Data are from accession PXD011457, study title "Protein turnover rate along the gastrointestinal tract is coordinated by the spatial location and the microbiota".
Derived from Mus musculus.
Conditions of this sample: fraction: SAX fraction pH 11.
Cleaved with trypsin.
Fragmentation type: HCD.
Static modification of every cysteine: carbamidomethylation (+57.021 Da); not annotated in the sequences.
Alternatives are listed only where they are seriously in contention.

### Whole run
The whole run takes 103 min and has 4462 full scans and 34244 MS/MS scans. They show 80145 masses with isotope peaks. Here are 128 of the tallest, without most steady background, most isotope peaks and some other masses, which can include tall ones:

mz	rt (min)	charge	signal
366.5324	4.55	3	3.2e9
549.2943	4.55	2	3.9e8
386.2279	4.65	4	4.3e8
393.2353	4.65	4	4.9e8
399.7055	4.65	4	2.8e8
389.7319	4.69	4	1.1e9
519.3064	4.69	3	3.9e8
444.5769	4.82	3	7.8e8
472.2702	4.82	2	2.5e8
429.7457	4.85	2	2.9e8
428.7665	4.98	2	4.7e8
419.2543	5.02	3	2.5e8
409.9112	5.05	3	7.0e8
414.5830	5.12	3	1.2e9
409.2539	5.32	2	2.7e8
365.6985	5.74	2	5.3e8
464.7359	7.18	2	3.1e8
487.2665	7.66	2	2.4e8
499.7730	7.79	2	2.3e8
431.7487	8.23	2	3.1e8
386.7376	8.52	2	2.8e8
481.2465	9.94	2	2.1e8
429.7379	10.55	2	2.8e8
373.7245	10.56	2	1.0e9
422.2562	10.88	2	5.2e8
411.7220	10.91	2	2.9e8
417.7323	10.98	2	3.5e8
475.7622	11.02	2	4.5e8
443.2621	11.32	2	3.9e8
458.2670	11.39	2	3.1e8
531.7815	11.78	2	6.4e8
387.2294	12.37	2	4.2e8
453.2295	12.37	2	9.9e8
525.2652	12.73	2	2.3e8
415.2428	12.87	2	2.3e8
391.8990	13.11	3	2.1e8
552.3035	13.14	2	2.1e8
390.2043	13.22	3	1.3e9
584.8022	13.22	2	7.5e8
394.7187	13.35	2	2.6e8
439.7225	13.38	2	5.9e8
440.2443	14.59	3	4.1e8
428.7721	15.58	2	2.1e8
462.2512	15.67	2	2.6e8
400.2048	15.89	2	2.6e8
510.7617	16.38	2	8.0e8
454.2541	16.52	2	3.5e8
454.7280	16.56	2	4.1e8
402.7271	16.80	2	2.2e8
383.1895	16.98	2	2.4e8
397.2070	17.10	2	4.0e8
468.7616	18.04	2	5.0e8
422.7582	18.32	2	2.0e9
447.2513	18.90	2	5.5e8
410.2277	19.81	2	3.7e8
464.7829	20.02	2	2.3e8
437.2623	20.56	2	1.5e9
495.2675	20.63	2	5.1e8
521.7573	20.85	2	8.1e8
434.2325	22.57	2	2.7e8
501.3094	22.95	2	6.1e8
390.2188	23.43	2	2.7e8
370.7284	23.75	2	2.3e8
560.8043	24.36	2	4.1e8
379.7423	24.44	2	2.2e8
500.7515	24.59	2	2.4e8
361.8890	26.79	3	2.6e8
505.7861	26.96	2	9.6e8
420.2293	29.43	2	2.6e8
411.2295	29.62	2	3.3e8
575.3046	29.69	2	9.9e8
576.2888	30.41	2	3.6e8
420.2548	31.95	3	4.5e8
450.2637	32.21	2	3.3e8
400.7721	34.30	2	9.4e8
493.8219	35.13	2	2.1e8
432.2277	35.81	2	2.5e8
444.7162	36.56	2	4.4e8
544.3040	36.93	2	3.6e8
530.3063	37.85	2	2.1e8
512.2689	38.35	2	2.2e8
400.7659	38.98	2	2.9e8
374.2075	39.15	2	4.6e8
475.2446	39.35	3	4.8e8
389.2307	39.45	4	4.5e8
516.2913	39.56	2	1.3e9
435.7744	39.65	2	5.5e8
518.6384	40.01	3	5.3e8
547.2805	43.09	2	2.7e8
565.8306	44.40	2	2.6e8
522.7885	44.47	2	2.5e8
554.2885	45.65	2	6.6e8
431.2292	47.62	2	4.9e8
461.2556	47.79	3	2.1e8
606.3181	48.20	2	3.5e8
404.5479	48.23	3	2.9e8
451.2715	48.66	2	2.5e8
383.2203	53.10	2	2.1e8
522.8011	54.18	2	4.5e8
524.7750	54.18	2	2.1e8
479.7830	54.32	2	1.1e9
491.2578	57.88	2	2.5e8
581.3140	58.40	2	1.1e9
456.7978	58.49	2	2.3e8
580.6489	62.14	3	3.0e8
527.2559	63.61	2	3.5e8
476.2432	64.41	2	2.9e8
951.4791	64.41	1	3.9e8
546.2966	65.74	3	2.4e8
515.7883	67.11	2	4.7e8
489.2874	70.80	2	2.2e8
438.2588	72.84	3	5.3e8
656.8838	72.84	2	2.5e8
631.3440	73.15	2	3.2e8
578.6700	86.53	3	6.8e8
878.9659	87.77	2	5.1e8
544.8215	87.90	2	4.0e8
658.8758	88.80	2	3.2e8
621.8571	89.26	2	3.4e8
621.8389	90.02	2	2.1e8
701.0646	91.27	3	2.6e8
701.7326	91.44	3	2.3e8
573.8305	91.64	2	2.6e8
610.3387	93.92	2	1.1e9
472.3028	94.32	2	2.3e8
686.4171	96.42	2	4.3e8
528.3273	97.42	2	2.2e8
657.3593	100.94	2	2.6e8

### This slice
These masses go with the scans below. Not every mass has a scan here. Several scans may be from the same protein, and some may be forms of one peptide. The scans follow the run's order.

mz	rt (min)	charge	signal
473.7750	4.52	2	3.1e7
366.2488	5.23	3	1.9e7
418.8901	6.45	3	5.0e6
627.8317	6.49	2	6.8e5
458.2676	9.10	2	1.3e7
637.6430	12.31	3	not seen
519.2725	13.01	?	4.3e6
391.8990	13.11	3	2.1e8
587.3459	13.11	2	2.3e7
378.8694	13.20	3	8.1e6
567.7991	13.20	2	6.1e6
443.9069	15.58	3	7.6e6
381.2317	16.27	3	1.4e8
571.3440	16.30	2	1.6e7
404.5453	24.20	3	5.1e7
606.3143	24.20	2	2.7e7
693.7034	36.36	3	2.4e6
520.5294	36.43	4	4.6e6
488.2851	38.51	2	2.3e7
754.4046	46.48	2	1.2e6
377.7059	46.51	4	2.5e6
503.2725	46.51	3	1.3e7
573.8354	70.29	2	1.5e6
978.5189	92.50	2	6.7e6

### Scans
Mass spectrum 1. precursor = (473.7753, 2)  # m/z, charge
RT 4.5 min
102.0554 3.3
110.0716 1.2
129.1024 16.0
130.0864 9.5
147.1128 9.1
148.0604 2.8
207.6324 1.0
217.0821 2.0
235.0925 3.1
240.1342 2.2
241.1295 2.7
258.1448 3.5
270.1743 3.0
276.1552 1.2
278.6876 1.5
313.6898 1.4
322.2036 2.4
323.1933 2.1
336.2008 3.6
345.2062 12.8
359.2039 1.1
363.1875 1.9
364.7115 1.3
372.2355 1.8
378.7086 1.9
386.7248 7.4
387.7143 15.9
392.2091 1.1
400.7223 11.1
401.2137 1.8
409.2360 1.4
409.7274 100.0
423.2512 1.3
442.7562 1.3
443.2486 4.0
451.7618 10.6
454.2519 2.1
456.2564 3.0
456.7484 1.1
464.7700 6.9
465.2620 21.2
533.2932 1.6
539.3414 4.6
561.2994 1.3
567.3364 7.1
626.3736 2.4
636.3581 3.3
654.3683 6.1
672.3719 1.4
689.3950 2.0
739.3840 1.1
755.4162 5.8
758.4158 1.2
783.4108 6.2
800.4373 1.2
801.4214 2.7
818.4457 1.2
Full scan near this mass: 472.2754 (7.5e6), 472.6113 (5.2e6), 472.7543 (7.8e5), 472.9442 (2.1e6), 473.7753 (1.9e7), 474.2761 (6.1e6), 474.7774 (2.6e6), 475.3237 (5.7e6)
Labelled peaks: y1 +K 147.1128; y2 +E 276.1552; y3 +S 363.1875; y5 +GL 533.2932; y6 +R 689.3950; y7²⁺ +R 423.2512; b6²⁺ 336.2008; b7 +E 800.4373; b7²⁺ 400.7223; y1-H2O 129.1024; y1-NH3 130.0864; y2-H2O 258.1448; y6-NH3 672.3719; b2-NH3 241.1295; b4-NH3 454.2519; b5-NH3 567.3364; b6-NH3 654.3683; b7-NH3 783.4108; b7-NH3²⁺ 392.2091; prec-H2O²⁺ 464.7700; prec-NH3²⁺ 465.2620; E immonium 102.0554
Sequences that fit:
1. TRRGLSEK, 0.99

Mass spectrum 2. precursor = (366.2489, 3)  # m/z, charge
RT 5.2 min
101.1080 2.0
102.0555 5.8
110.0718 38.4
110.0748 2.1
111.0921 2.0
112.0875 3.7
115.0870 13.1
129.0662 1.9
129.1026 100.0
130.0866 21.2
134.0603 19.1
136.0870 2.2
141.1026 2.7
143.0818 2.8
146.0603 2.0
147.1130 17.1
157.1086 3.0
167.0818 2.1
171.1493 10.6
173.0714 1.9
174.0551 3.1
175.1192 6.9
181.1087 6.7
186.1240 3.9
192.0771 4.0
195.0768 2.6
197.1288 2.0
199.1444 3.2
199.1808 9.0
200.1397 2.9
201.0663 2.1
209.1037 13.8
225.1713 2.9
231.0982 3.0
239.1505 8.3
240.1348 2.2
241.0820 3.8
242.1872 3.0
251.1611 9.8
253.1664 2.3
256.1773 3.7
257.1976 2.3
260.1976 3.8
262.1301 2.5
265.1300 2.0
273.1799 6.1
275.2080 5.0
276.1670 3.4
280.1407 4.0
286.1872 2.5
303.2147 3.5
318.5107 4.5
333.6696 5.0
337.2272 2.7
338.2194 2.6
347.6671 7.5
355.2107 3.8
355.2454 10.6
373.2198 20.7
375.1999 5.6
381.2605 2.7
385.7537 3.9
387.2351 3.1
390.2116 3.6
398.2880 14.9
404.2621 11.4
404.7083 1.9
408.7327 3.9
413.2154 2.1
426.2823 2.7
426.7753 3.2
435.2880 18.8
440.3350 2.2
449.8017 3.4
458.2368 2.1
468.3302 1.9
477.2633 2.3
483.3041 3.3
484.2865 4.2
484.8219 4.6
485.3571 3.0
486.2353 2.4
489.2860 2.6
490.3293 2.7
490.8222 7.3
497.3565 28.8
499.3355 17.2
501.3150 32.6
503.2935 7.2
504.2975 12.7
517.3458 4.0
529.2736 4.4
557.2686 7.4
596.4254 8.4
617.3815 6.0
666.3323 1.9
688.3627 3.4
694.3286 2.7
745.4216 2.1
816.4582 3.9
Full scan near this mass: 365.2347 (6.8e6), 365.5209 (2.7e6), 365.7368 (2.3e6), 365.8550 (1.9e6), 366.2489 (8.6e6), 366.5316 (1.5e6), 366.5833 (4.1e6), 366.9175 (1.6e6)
Labelled peaks: y1 +K 147.1130; y2 +R 303.2147; y3 +T 404.2621; y4 +P 501.3150; y4²⁺ 251.1611; y7²⁺ +RLK 449.8017; y8²⁺ +V 499.3355; b2 +VV 199.1444; b3 +R 355.2454; b4 +L 468.3302; b5 +K 596.4254; y1-H2O 129.1026; y1-NH3 130.0866; y2-NH3 286.1872; y3-NH3 387.2351; y4-H2O 483.3041; y4-NH3 484.2865; y8-H2O²⁺ 490.3293; y8-NH3²⁺ 490.8222; b3-NH3 338.2194; a2 171.1493; a4 440.3350; int. PTR 355.2107; int. RLK 398.2880; int. VRLK 497.3565; K immonium 101.1080; R-NH3 immonium 112.0875
Sequences that fit:
1. VVRLKPTRK, 0.99

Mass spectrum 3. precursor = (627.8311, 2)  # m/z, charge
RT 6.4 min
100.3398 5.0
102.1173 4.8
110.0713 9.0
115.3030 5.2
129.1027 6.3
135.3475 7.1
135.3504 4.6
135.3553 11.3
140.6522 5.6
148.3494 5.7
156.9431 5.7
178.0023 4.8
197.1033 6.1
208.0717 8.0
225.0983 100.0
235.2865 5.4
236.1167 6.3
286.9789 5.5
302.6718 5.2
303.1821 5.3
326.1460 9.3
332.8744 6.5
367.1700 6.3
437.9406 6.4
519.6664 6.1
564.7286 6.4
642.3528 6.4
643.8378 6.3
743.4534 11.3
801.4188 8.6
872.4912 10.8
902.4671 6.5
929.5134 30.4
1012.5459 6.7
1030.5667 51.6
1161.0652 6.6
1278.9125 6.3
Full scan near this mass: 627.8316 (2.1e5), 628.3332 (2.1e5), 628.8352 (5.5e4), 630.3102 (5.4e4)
Labelled peaks: y8 743.4534; y9 +E 872.4912; y10 +G 929.5134; y11 +T 1030.5667; b2 +SH 225.0983; b3 +T 326.1460; y1-H2O 129.1027; y11-H2O 1012.5459; a2 197.1033; H immonium 110.0713
Sequences that fit:
1. SHTGEAAAVRGAK, 0.90

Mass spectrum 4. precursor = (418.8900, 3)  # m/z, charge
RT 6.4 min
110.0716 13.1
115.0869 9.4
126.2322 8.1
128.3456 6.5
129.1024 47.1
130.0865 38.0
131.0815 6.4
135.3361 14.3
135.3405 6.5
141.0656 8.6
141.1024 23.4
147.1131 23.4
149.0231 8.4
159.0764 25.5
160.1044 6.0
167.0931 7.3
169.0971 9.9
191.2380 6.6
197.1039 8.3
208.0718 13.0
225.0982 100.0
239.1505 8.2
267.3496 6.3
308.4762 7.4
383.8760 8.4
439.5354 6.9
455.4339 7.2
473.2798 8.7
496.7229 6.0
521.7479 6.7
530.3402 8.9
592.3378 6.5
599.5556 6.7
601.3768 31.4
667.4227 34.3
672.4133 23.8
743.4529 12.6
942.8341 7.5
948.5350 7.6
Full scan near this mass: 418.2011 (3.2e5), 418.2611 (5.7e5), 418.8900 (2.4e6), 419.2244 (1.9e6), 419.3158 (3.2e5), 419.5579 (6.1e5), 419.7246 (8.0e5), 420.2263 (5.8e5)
Labelled peaks: y1 +K 147.1131; y5 530.3402; y6 +A 601.3768; y7 +A 672.4133; y8 +A 743.4529; b2 +SH 225.0982; y1-H2O 129.1024; y1-NH3 130.0865; a2 197.1039; int. TG-CO 131.0815; int. TG-H2O 141.0656; int. TG 159.0764; H immonium 110.0716
Sequences that fit:
1. SHTGEAAAVRGAK, 0.99

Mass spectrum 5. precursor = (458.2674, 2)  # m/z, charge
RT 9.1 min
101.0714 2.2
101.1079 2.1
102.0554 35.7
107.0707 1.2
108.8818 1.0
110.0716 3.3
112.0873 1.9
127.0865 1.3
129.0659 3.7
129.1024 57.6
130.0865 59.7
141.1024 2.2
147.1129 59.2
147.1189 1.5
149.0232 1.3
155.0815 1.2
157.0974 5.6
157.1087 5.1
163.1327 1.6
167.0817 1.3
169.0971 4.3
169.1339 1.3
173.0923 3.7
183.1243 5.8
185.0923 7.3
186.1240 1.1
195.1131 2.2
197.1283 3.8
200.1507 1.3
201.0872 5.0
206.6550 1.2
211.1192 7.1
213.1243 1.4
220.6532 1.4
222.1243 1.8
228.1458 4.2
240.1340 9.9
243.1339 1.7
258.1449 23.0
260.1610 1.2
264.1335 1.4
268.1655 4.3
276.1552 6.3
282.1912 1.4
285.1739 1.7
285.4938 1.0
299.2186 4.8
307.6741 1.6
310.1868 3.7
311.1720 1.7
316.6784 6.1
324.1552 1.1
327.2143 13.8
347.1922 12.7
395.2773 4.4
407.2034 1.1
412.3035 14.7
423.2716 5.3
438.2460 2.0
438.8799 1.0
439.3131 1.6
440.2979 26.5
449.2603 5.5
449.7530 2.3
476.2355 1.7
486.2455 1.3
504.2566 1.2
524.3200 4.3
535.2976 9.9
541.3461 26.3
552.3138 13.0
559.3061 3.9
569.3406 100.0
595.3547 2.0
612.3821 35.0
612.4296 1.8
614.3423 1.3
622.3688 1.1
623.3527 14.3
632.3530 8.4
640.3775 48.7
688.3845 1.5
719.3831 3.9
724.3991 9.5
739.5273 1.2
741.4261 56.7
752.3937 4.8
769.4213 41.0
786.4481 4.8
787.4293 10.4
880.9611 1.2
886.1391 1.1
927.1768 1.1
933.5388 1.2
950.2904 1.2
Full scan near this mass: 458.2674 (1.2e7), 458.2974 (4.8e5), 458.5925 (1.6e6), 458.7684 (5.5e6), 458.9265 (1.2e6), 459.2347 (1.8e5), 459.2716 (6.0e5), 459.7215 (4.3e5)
Labelled peaks: y1 +K 147.1129; y2 +E 276.1552; y3 +A 347.1922; y4 +E 476.2355; y6 +VI 688.3845; b2 +RA 228.1458; b3 +V 327.2143; b4 +I 440.2979; b4²⁺ 220.6532; b5 +E 569.3406; b5²⁺ 285.1739; b6 +A 640.3775; b7 +E 769.4213; y1-H2O 129.1024; y1-NH3 130.0865; y2-H2O 258.1449; b2-NH3 211.1192; b3-NH3 310.1868; b4-NH3 423.2716; b5-NH3 552.3138; b6-H2O 622.3688; b6-NH3 623.3527; b7-NH3 752.3937; a2 200.1507; a3 299.2186; a4 412.3035; a5 541.3461; a6 612.3821; a7 741.4261; prec-H2O²⁺ 449.2603; prec-NH3²⁺ 449.7530; int. EA-CO 173.0923; int. EA 201.0872; int. IE 243.1339; K immonium 101.1079; E immonium 102.0554; R-NH3 immonium 112.0873
Sequences that fit:
1. RAVIEAEK, 0.99

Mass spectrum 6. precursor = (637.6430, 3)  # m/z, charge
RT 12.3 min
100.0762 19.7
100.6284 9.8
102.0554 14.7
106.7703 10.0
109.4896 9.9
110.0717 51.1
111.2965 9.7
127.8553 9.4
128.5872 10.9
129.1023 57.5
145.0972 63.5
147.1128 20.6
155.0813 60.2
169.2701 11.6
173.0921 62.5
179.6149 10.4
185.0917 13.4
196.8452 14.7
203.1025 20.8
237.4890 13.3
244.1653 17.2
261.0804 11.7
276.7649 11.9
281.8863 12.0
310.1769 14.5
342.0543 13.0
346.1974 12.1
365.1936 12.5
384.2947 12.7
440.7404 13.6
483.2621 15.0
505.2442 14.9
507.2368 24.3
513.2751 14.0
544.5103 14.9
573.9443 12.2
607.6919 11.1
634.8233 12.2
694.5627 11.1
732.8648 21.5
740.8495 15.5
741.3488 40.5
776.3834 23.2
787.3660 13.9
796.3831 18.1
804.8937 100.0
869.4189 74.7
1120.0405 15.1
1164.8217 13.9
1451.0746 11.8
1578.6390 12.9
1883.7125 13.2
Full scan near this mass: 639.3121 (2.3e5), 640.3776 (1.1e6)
Labelled peaks: y1 +K 147.1128; y2 +Y 310.1769; y15²⁺ 732.8648; y16²⁺ +S 776.3834; y17²⁺ +G 804.8937; y18²⁺ +E 869.4189; b2 +AT 173.0921; y1-H2O 129.1023; y17-NH3²⁺ 796.3831; b2-H2O 155.0813; a2 145.0972; E immonium 102.0554
Sequences that fit:
1. ATEGSGSVRGGGGGNAREYK via the M+1 peak, 0.90

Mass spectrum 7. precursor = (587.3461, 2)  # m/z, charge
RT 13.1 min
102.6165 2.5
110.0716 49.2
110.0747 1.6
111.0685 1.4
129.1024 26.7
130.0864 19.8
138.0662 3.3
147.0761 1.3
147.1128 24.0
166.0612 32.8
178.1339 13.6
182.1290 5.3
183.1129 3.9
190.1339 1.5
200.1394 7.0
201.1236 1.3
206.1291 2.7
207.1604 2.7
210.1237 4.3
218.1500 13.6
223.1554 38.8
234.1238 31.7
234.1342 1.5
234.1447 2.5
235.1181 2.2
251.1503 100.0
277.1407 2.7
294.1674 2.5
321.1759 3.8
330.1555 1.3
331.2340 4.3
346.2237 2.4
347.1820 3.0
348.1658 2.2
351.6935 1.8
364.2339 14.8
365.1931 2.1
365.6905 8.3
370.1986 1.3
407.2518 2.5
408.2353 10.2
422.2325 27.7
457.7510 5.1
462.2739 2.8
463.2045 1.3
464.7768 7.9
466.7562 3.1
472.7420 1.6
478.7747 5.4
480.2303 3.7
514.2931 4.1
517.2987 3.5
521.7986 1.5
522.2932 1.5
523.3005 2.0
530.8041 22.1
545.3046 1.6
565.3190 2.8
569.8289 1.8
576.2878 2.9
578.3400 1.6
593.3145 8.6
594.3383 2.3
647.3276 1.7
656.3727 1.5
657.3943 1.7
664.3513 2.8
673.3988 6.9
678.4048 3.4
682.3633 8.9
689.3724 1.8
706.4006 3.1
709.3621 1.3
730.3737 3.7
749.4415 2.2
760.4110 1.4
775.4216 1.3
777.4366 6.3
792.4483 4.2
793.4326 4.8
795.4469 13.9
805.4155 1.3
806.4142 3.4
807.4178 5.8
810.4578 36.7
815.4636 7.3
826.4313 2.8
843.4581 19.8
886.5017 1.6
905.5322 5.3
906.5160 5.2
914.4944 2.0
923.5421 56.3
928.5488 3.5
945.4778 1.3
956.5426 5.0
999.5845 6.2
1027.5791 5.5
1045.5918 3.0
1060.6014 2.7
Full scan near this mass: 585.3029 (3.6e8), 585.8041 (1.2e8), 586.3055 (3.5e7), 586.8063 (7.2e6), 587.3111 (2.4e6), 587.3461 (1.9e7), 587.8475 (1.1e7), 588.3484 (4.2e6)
Labelled peaks: y1 +K 147.1128; y2 +A 218.1500; y3 +I 331.2340; y5 +GE 517.2987; y6 +R 673.3988; y7 +H 810.4578; y8 +I 923.5421; y8²⁺ 462.2739; y9 +H 1060.6014; y9²⁺ 530.8041; b2 +LH 251.1503; b3 +I 364.2339; b5 +HR 657.3943; b7 +GE 843.4581; b7²⁺ 422.2325; b8 +I 956.5426; b8²⁺ 478.7747; b9 +A 1027.5791; b9²⁺ 514.2931; y1-H2O 129.1024; y1-NH3 130.0864; y2-H2O 200.1394; y2-NH3 201.1236; y6-NH3 656.3727; y7-H2O 792.4483; y7-NH3 793.4326; y8-H2O 905.5322; y8-NH3 906.5160; y9-H2O²⁺ 521.7986; y9-NH3²⁺ 522.2932; b3-H2O 346.2237; b7-NH3 826.4313; a2 223.1554; a7 815.4636; a8 928.5488; a9 999.5845; prec-H2O²⁺ 578.3400; int. HR 294.1674; int. IHR 407.2518; int. HRGE 480.2303; H immonium 110.0716
Sequences that fit:
1. LHIHRGEIAK, 0.99

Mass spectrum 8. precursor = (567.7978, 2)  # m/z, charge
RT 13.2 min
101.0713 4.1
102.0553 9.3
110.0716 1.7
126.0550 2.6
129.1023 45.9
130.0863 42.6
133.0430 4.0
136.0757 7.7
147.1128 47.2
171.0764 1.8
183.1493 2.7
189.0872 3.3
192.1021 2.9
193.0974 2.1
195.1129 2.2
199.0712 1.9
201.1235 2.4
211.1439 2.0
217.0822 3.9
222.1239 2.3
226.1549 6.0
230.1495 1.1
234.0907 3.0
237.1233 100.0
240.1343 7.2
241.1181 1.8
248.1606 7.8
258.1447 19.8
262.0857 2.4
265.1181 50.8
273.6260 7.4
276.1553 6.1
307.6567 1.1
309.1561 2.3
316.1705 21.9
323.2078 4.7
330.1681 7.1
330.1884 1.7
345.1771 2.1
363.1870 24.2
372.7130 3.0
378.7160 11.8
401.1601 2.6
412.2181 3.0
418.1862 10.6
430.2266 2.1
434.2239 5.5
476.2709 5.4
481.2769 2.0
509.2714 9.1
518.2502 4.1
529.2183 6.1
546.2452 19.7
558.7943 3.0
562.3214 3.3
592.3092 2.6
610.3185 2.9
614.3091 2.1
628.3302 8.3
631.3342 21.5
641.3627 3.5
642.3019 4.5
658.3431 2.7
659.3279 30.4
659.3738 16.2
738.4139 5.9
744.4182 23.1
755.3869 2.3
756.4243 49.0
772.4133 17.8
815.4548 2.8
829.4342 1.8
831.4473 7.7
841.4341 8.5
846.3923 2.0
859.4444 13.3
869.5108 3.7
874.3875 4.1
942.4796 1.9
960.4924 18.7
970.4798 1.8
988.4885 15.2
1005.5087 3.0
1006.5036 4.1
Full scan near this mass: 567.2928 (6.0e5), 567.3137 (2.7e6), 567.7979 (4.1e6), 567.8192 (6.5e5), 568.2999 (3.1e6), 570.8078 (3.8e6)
Labelled peaks: y1 +K 147.1128; y2 +E 276.1553; y3 +S 363.1870; y4 +I 476.2709; b2 +CT 262.0857; b3 +R 418.1862; b4 +Q 546.2452; b4²⁺ 273.6260; b5 +I 659.3279; b5²⁺ 330.1681; b6 +I 772.4133; b7 +S 859.4444; b7²⁺ 430.2266; b8 +E 988.4885; y1-H2O 129.1023; y1-NH3 130.0863; y2-H2O 258.1447; y3-H2O 345.1771; b3-NH3 401.1601; b4-NH3 529.2183; b5-NH3 642.3019; b6-NH3 755.3869; b7-H2O 841.4341; b8-H2O 970.4798; a1 133.0430; a2 234.0907; a4 518.2502; a5 631.3342; a6 744.4182; a7 831.4473; a8 960.4924; prec-H2O²⁺ 558.7943; int. SE-CO 189.0872; int. SE-H2O 199.0712; int. IS 201.1235; int. SE 217.0822; Q immonium 101.0713; E immonium 102.0553
Sequences that fit:
1. CTRQIISEK, 0.90
Another precursor seems to contribute: TYIPPKGETK (2+, m/z 567.31): y2 248.1606; b2 265.1181; y4 434.2239; y5 562.3214; y6 659.3738; y7 756.4243; y8 869.5108

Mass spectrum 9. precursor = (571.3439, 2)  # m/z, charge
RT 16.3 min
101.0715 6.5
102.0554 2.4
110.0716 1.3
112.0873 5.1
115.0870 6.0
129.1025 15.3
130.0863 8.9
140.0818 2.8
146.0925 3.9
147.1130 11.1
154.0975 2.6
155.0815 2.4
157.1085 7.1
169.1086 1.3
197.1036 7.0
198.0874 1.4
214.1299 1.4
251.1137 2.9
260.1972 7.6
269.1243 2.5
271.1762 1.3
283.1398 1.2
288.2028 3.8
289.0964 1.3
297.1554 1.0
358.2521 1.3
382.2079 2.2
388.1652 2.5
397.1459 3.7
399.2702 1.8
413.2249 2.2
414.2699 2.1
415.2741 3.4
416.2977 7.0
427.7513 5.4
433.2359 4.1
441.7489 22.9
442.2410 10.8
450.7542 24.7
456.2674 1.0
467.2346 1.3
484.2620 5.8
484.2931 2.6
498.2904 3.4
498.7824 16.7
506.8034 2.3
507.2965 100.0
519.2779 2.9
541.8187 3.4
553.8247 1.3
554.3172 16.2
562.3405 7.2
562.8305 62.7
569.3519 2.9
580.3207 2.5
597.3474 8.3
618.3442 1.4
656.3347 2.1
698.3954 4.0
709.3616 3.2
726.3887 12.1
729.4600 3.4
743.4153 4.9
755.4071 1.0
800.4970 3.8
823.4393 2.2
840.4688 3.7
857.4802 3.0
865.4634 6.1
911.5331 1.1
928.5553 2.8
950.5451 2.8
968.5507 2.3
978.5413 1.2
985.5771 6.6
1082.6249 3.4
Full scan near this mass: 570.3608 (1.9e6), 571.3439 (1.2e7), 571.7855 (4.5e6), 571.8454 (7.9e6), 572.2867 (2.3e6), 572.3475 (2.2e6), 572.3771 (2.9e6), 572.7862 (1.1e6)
Labelled peaks: y1 +K 147.1130; y2 +L 260.1972; y3 +R 416.2977; y6 +ALE 729.4600; y7 +A 800.4970; y8 +Q 928.5553; y9 +G 985.5771; b2 +RG 214.1299; b4 +QA 413.2249; b5 +A 484.2620; b6 +L 597.3474; b7 +E 726.3887; b8²⁺ +R 441.7489; b9²⁺ +L 498.2904; y1-H2O 129.1025; y1-NH3 130.0863; y3-NH3 399.2702; y8-NH3 911.5331; y8-NH3²⁺ 456.2674; y9-NH3 968.5507; b2-NH3 197.1036; b5-NH3 467.2346; b6-NH3 580.3207; b7-NH3 709.3616; b8-NH3 865.4634; b8-NH3²⁺ 433.2359; b9-NH3 978.5413; a6 569.3519; a7 698.3954; prec-H2O²⁺ 562.3405; prec-NH3²⁺ 562.8305; Q immonium 101.0715; E immonium 102.0554; R-NH3 immonium 112.0873
Sequences that fit:
1. RGQAALERLK, 0.99

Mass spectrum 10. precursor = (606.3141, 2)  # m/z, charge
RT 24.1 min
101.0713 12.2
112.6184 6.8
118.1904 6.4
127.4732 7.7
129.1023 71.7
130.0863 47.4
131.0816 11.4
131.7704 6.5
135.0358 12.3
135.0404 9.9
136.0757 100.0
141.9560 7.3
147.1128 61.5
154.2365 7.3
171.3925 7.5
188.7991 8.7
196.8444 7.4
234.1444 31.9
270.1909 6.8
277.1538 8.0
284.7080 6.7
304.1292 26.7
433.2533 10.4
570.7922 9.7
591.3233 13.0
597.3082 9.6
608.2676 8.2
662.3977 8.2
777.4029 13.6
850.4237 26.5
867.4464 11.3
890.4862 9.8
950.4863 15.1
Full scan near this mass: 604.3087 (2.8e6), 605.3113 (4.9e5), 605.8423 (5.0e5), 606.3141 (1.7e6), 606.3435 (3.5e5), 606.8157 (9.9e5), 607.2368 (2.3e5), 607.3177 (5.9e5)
Labelled peaks: y1 +K 147.1128; y2 +S 234.1444; y6 777.4029; y7 +I 890.4862; y9²⁺ +SY 570.7922; b5 591.3233; b7 +VC 850.4237; y1-H2O 129.1023; y1-NH3 130.0863; b3-H2O 304.1292; a2 131.0816; prec-H2O²⁺ 597.3082; int. IR 270.1909; int. YI 277.1538; int. YIR 433.2533; Q immonium 101.0713; Y immonium 136.0757
Sequences that fit:
1. ASYIRVCQSK, 0.99

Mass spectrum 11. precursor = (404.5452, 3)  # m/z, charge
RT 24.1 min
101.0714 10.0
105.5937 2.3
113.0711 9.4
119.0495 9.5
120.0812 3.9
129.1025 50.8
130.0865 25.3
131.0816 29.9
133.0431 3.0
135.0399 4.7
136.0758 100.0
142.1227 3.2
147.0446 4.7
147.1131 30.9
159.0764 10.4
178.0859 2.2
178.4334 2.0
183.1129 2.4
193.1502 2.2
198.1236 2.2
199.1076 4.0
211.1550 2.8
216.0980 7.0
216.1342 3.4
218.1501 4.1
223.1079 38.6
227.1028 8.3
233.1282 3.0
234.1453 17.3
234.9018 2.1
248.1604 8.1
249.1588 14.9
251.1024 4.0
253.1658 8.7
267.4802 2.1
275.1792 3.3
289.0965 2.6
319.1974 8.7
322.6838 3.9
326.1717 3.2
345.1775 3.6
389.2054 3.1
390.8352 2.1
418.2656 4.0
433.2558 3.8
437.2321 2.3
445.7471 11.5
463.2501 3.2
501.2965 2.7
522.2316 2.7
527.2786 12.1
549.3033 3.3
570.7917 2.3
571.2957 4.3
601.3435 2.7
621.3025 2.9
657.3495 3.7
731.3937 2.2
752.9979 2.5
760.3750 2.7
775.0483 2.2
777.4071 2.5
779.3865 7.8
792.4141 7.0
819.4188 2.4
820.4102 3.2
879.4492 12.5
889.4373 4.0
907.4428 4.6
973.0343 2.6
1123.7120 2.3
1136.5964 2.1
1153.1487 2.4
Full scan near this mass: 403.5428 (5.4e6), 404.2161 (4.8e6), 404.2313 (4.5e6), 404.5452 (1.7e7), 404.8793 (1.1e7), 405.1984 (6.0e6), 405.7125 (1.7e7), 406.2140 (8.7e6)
The same neutral mass as scan 10, at another charge and at about the same time. Recurring here: that scan's y1, y2, y6 and y9²⁺.
Labelled peaks: y1 +K 147.1131; y2 +S 234.1453; y4 +CQ 522.2316; y5 +V 621.3025; y6 +R 777.4071; y6²⁺ 389.2054; y7²⁺ +I 445.7471; y8²⁺ +Y 527.2786; y9²⁺ +S 570.7917; b2 +AS 159.0764; y1-H2O 129.1025; y1-NH3 130.0865; y2-H2O 216.1342; y3-NH3 345.1775; y6-NH3 760.3750; y7-NH3²⁺ 437.2321; a2 131.0816; int. QS 216.0980; int. SY-CO 223.1079; int. SY 251.1024; int. CQ 289.0965; int. YIR 433.2558; Q immonium 101.0714; C(cam) immonium 133.0431; Y immonium 136.0758
Sequences that fit:
1. ASYIRVCQSK, 0.99

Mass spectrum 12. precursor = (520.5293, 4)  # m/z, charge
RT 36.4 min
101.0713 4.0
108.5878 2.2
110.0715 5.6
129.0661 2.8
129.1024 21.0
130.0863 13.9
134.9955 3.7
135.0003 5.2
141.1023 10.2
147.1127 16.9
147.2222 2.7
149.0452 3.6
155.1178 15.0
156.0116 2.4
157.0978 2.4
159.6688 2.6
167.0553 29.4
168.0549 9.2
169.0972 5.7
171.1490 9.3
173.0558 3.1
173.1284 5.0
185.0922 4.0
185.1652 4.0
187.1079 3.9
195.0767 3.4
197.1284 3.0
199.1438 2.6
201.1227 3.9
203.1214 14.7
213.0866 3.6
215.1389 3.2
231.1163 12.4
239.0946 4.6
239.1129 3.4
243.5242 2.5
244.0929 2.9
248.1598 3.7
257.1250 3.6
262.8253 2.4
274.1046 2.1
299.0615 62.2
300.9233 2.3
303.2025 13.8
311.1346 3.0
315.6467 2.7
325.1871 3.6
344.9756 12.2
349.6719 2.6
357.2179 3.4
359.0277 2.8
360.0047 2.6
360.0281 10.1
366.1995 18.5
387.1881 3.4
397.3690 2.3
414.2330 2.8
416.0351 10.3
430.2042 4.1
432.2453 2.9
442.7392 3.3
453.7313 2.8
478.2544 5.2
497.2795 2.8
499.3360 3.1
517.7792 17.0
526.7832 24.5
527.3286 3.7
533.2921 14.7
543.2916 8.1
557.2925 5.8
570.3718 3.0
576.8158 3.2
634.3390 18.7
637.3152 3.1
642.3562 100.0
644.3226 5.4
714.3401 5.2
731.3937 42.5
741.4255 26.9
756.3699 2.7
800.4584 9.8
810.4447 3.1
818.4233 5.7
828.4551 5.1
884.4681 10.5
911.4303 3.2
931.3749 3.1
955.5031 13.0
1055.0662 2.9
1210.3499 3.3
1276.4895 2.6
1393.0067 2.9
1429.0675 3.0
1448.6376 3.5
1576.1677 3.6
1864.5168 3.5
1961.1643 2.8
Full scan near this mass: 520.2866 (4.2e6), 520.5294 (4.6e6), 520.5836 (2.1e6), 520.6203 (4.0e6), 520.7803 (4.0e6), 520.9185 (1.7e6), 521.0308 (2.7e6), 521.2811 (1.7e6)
Labelled peaks: y1 +K 147.1127; y2 +T 248.1598; y8 884.4681; y8²⁺ 442.7392; y9 +A 955.5031; y9²⁺ 478.2544; y10²⁺ +P 526.7832; b2 +LT 215.1389; b7 714.3401; y1-H2O 129.1024; y1-NH3 130.0863; y10-H2O²⁺ 517.7792; b2-H2O 197.1284; b3-H2O 325.1871; int. AGD 244.0929; int. QAG 257.1250; int. GDLT 387.1881; Q immonium 101.0713; H immonium 110.0715
Sequences that fit:
1. LTQQAGDLTVPAGGQRTHTK, 0.90

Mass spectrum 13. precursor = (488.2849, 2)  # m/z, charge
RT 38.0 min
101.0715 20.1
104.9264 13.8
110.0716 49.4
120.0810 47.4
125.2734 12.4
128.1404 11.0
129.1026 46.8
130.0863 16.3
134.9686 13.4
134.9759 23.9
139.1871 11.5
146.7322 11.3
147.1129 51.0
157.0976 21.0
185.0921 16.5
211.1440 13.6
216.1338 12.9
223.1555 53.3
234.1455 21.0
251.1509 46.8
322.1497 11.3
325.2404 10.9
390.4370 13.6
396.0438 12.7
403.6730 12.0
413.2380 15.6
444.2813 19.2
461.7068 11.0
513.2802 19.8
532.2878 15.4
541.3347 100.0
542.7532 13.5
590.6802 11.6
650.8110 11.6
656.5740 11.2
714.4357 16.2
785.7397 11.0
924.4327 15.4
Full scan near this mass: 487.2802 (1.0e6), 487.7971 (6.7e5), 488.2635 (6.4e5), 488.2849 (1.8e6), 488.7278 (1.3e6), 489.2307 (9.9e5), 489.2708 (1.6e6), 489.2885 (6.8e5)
Labelled peaks: y1 +K 147.1129; y2 +S 234.1455; y4 +PL 444.2813; y5 +P 541.3347; b2 +SP 185.0921; b3 +H 322.1497; b5 +LP 532.2878; y1-H2O 129.1026; y1-NH3 130.0863; y2-H2O 216.1338; a2 157.0976; H immonium 110.0716
Sequences that fit:
1. SPHLPPLSK, 0.99

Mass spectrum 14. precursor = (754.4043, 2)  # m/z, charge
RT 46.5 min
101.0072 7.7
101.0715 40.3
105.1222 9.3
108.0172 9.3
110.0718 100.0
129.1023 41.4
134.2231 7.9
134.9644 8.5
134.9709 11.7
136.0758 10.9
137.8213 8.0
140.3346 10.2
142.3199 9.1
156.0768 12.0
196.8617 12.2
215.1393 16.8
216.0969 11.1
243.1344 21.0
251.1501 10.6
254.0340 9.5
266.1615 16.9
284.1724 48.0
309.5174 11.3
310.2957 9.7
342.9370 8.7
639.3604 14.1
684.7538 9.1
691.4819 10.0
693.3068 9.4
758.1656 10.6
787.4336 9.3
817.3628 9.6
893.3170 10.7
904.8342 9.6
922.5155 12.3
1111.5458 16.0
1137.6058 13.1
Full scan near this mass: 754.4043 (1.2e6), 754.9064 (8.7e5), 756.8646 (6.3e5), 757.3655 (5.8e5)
Labelled peaks: y2 +HK 284.1724; y7 922.5155; y9 +SQ 1137.6058; b2 +IE 243.1344; b9 1111.5458; y1-H2O 129.1023; y2-H2O 266.1615; a2 215.1393; Q immonium 101.0715; H immonium 110.0718
Sequences that fit:
1. IEQSQHLFQIHK, 0.90

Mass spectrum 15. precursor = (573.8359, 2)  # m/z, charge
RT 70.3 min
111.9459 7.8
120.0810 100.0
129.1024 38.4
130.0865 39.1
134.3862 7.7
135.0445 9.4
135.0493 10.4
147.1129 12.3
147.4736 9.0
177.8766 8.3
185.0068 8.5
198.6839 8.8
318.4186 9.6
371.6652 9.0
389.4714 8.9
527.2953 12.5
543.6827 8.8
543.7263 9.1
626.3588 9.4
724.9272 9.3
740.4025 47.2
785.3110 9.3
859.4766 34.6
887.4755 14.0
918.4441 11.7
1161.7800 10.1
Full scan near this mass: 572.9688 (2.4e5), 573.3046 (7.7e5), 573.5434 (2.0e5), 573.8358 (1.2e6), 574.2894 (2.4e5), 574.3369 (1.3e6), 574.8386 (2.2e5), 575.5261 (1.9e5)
Labelled peaks: y1 +K 147.1129; b4 527.2953; b5 +V 626.3588; b6 +N 740.4025; b7 +F 887.4755; y1-H2O 129.1024; y1-NH3 130.0865; a7 859.4766; F immonium 120.0810
Sequences that fit:
1. RQELVNFLK, 0.95

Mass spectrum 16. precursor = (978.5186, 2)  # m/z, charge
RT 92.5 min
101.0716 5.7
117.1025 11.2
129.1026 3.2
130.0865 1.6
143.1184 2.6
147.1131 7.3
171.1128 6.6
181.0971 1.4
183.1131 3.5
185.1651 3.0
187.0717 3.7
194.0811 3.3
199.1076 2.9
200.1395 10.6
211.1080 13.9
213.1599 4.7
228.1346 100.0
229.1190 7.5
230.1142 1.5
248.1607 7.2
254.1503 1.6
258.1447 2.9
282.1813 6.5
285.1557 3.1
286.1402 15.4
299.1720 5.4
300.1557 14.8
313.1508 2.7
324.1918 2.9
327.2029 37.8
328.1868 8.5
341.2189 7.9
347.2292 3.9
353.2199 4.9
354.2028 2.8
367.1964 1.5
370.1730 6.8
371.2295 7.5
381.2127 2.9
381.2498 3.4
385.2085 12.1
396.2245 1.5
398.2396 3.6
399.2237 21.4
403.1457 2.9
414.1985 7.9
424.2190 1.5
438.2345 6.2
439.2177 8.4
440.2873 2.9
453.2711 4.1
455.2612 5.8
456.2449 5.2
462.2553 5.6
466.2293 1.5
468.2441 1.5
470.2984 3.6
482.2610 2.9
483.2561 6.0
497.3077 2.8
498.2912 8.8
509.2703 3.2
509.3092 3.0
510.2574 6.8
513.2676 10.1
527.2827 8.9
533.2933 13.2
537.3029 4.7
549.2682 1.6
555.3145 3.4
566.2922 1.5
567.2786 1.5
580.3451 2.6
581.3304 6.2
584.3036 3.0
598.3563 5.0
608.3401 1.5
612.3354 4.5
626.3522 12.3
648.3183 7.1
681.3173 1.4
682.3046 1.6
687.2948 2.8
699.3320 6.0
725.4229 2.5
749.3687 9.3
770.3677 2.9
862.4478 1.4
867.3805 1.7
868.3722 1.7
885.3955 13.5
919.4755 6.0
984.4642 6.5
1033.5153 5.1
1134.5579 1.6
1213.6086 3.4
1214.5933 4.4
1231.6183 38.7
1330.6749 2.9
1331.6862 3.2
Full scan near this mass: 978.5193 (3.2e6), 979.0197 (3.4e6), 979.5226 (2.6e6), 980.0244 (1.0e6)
Labelled peaks: y1 +K 147.1131; y2 +T 248.1607; y3 +V 347.2292; y4 +D 462.2553; y5 +A 533.2933; y6 +D 648.3183; y7 +T 749.3687; y8 +L 862.4478; y9 +G 919.4755; y10 +N 1033.5153; y11 +T 1134.5579; y12 +P 1231.6183; y13 +V 1330.6749; b2 +VQ 228.1346; b3 +V 327.2029; b4 +L 440.2873; b5 +D 555.3145; b6 +A 626.3522; b7 +V 725.4229; y1-H2O 129.1026; y1-NH3 130.0865; y12-H2O 1213.6086; y12-NH3 1214.5933; b2-NH3 211.1080; b5-H2O 537.3029; b6-H2O 608.3401; a2 200.1395; a6 598.3563; int. AV-CO 143.1184; int. AV 171.1128; int. PT-H2O 181.0971; int. VL-CO 185.1651; int. DA 187.0717; int. PT 199.1076; int. VL 213.1599; int. LD 229.1190; int. NGL 285.1557; int. DAV 286.1402; int. LDA 300.1557; int. PTN 313.1508; int. VLD 328.1868; int. QVL 341.2189; int. PTNG 370.1730; int. VLDA 399.2237; int. TDAD 403.1457; int. QVLD 456.2449; int. PTNGL 483.2561; int. PTNGLT 584.3036; Q immonium 101.0716; y13 isotope 1331.6862
Sequences that fit:
1. VQVLDAVPTNGLTDADVTK, 0.99

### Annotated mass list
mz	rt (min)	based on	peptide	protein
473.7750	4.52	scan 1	TRRGLSEK	Ociad2
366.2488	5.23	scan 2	VVRLKPTRK	Rpl13a
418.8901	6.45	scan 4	SHTGEAAAVRGAK	Bcl2l13
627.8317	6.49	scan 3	SHTGEAAAVRGAK	Bcl2l13
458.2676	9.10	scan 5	RAVIEAEK	Erlin1
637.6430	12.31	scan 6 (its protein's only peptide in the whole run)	ATEGSGSVRGGGGGNAREYK via the M+1 peak	Ufl1 (rests on one peptide)
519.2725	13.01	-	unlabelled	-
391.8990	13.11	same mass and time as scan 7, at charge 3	LHIHRGEIAK	Ociad2
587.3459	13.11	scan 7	LHIHRGEIAK	Ociad2
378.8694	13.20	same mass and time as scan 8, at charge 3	CTRQIISEK	Arfip1
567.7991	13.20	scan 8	CTRQIISEK	Arfip1
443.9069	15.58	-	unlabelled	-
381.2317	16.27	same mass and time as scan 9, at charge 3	RGQAALERLK	Rpl13a
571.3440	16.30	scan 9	RGQAALERLK	Rpl13a
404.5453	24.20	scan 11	ASYIRVCQSK	Ociad2
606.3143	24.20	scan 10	ASYIRVCQSK	Ociad2
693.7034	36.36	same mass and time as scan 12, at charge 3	LTQQAGDLTVPAGGQRTHTK	Arfip1
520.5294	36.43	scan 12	LTQQAGDLTVPAGGQRTHTK	Arfip1
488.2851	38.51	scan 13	SPHLPPLSK	Ociad2
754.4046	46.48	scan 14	IEQSQHLFQIHK	Arfip1
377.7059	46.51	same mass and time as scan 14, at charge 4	IEQSQHLFQIHK	Arfip1
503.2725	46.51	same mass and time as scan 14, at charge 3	IEQSQHLFQIHK	Arfip1
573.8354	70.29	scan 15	RQELVNFLK	Ppp4r3a
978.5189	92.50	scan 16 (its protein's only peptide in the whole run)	VQVLDAVPTNGLTDADVTK	Agpat2 (rests on one peptide)

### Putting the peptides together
- Scans 1, 7, 10, 11 and 13: 4 peptides of OCIA domain-containing protein 2 (Ociad2, Q9D8W7). These scans cover residues 13-21, 32-41, 100-109 and 139-146 of its 154 residues.
- Scans 2 and 9: 2 peptides of Large ribosomal subunit protein uL13 (Rpl13a, P19253). These scans cover residues 94-103 and 126-134 of its 203 residues.
- Scans 8, 12 and 14: 3 peptides of Arfaptin-1 (Arfip1, G5E8V9). These scans cover residues 88-107, 138-146 and 290-301 of its 373 residues.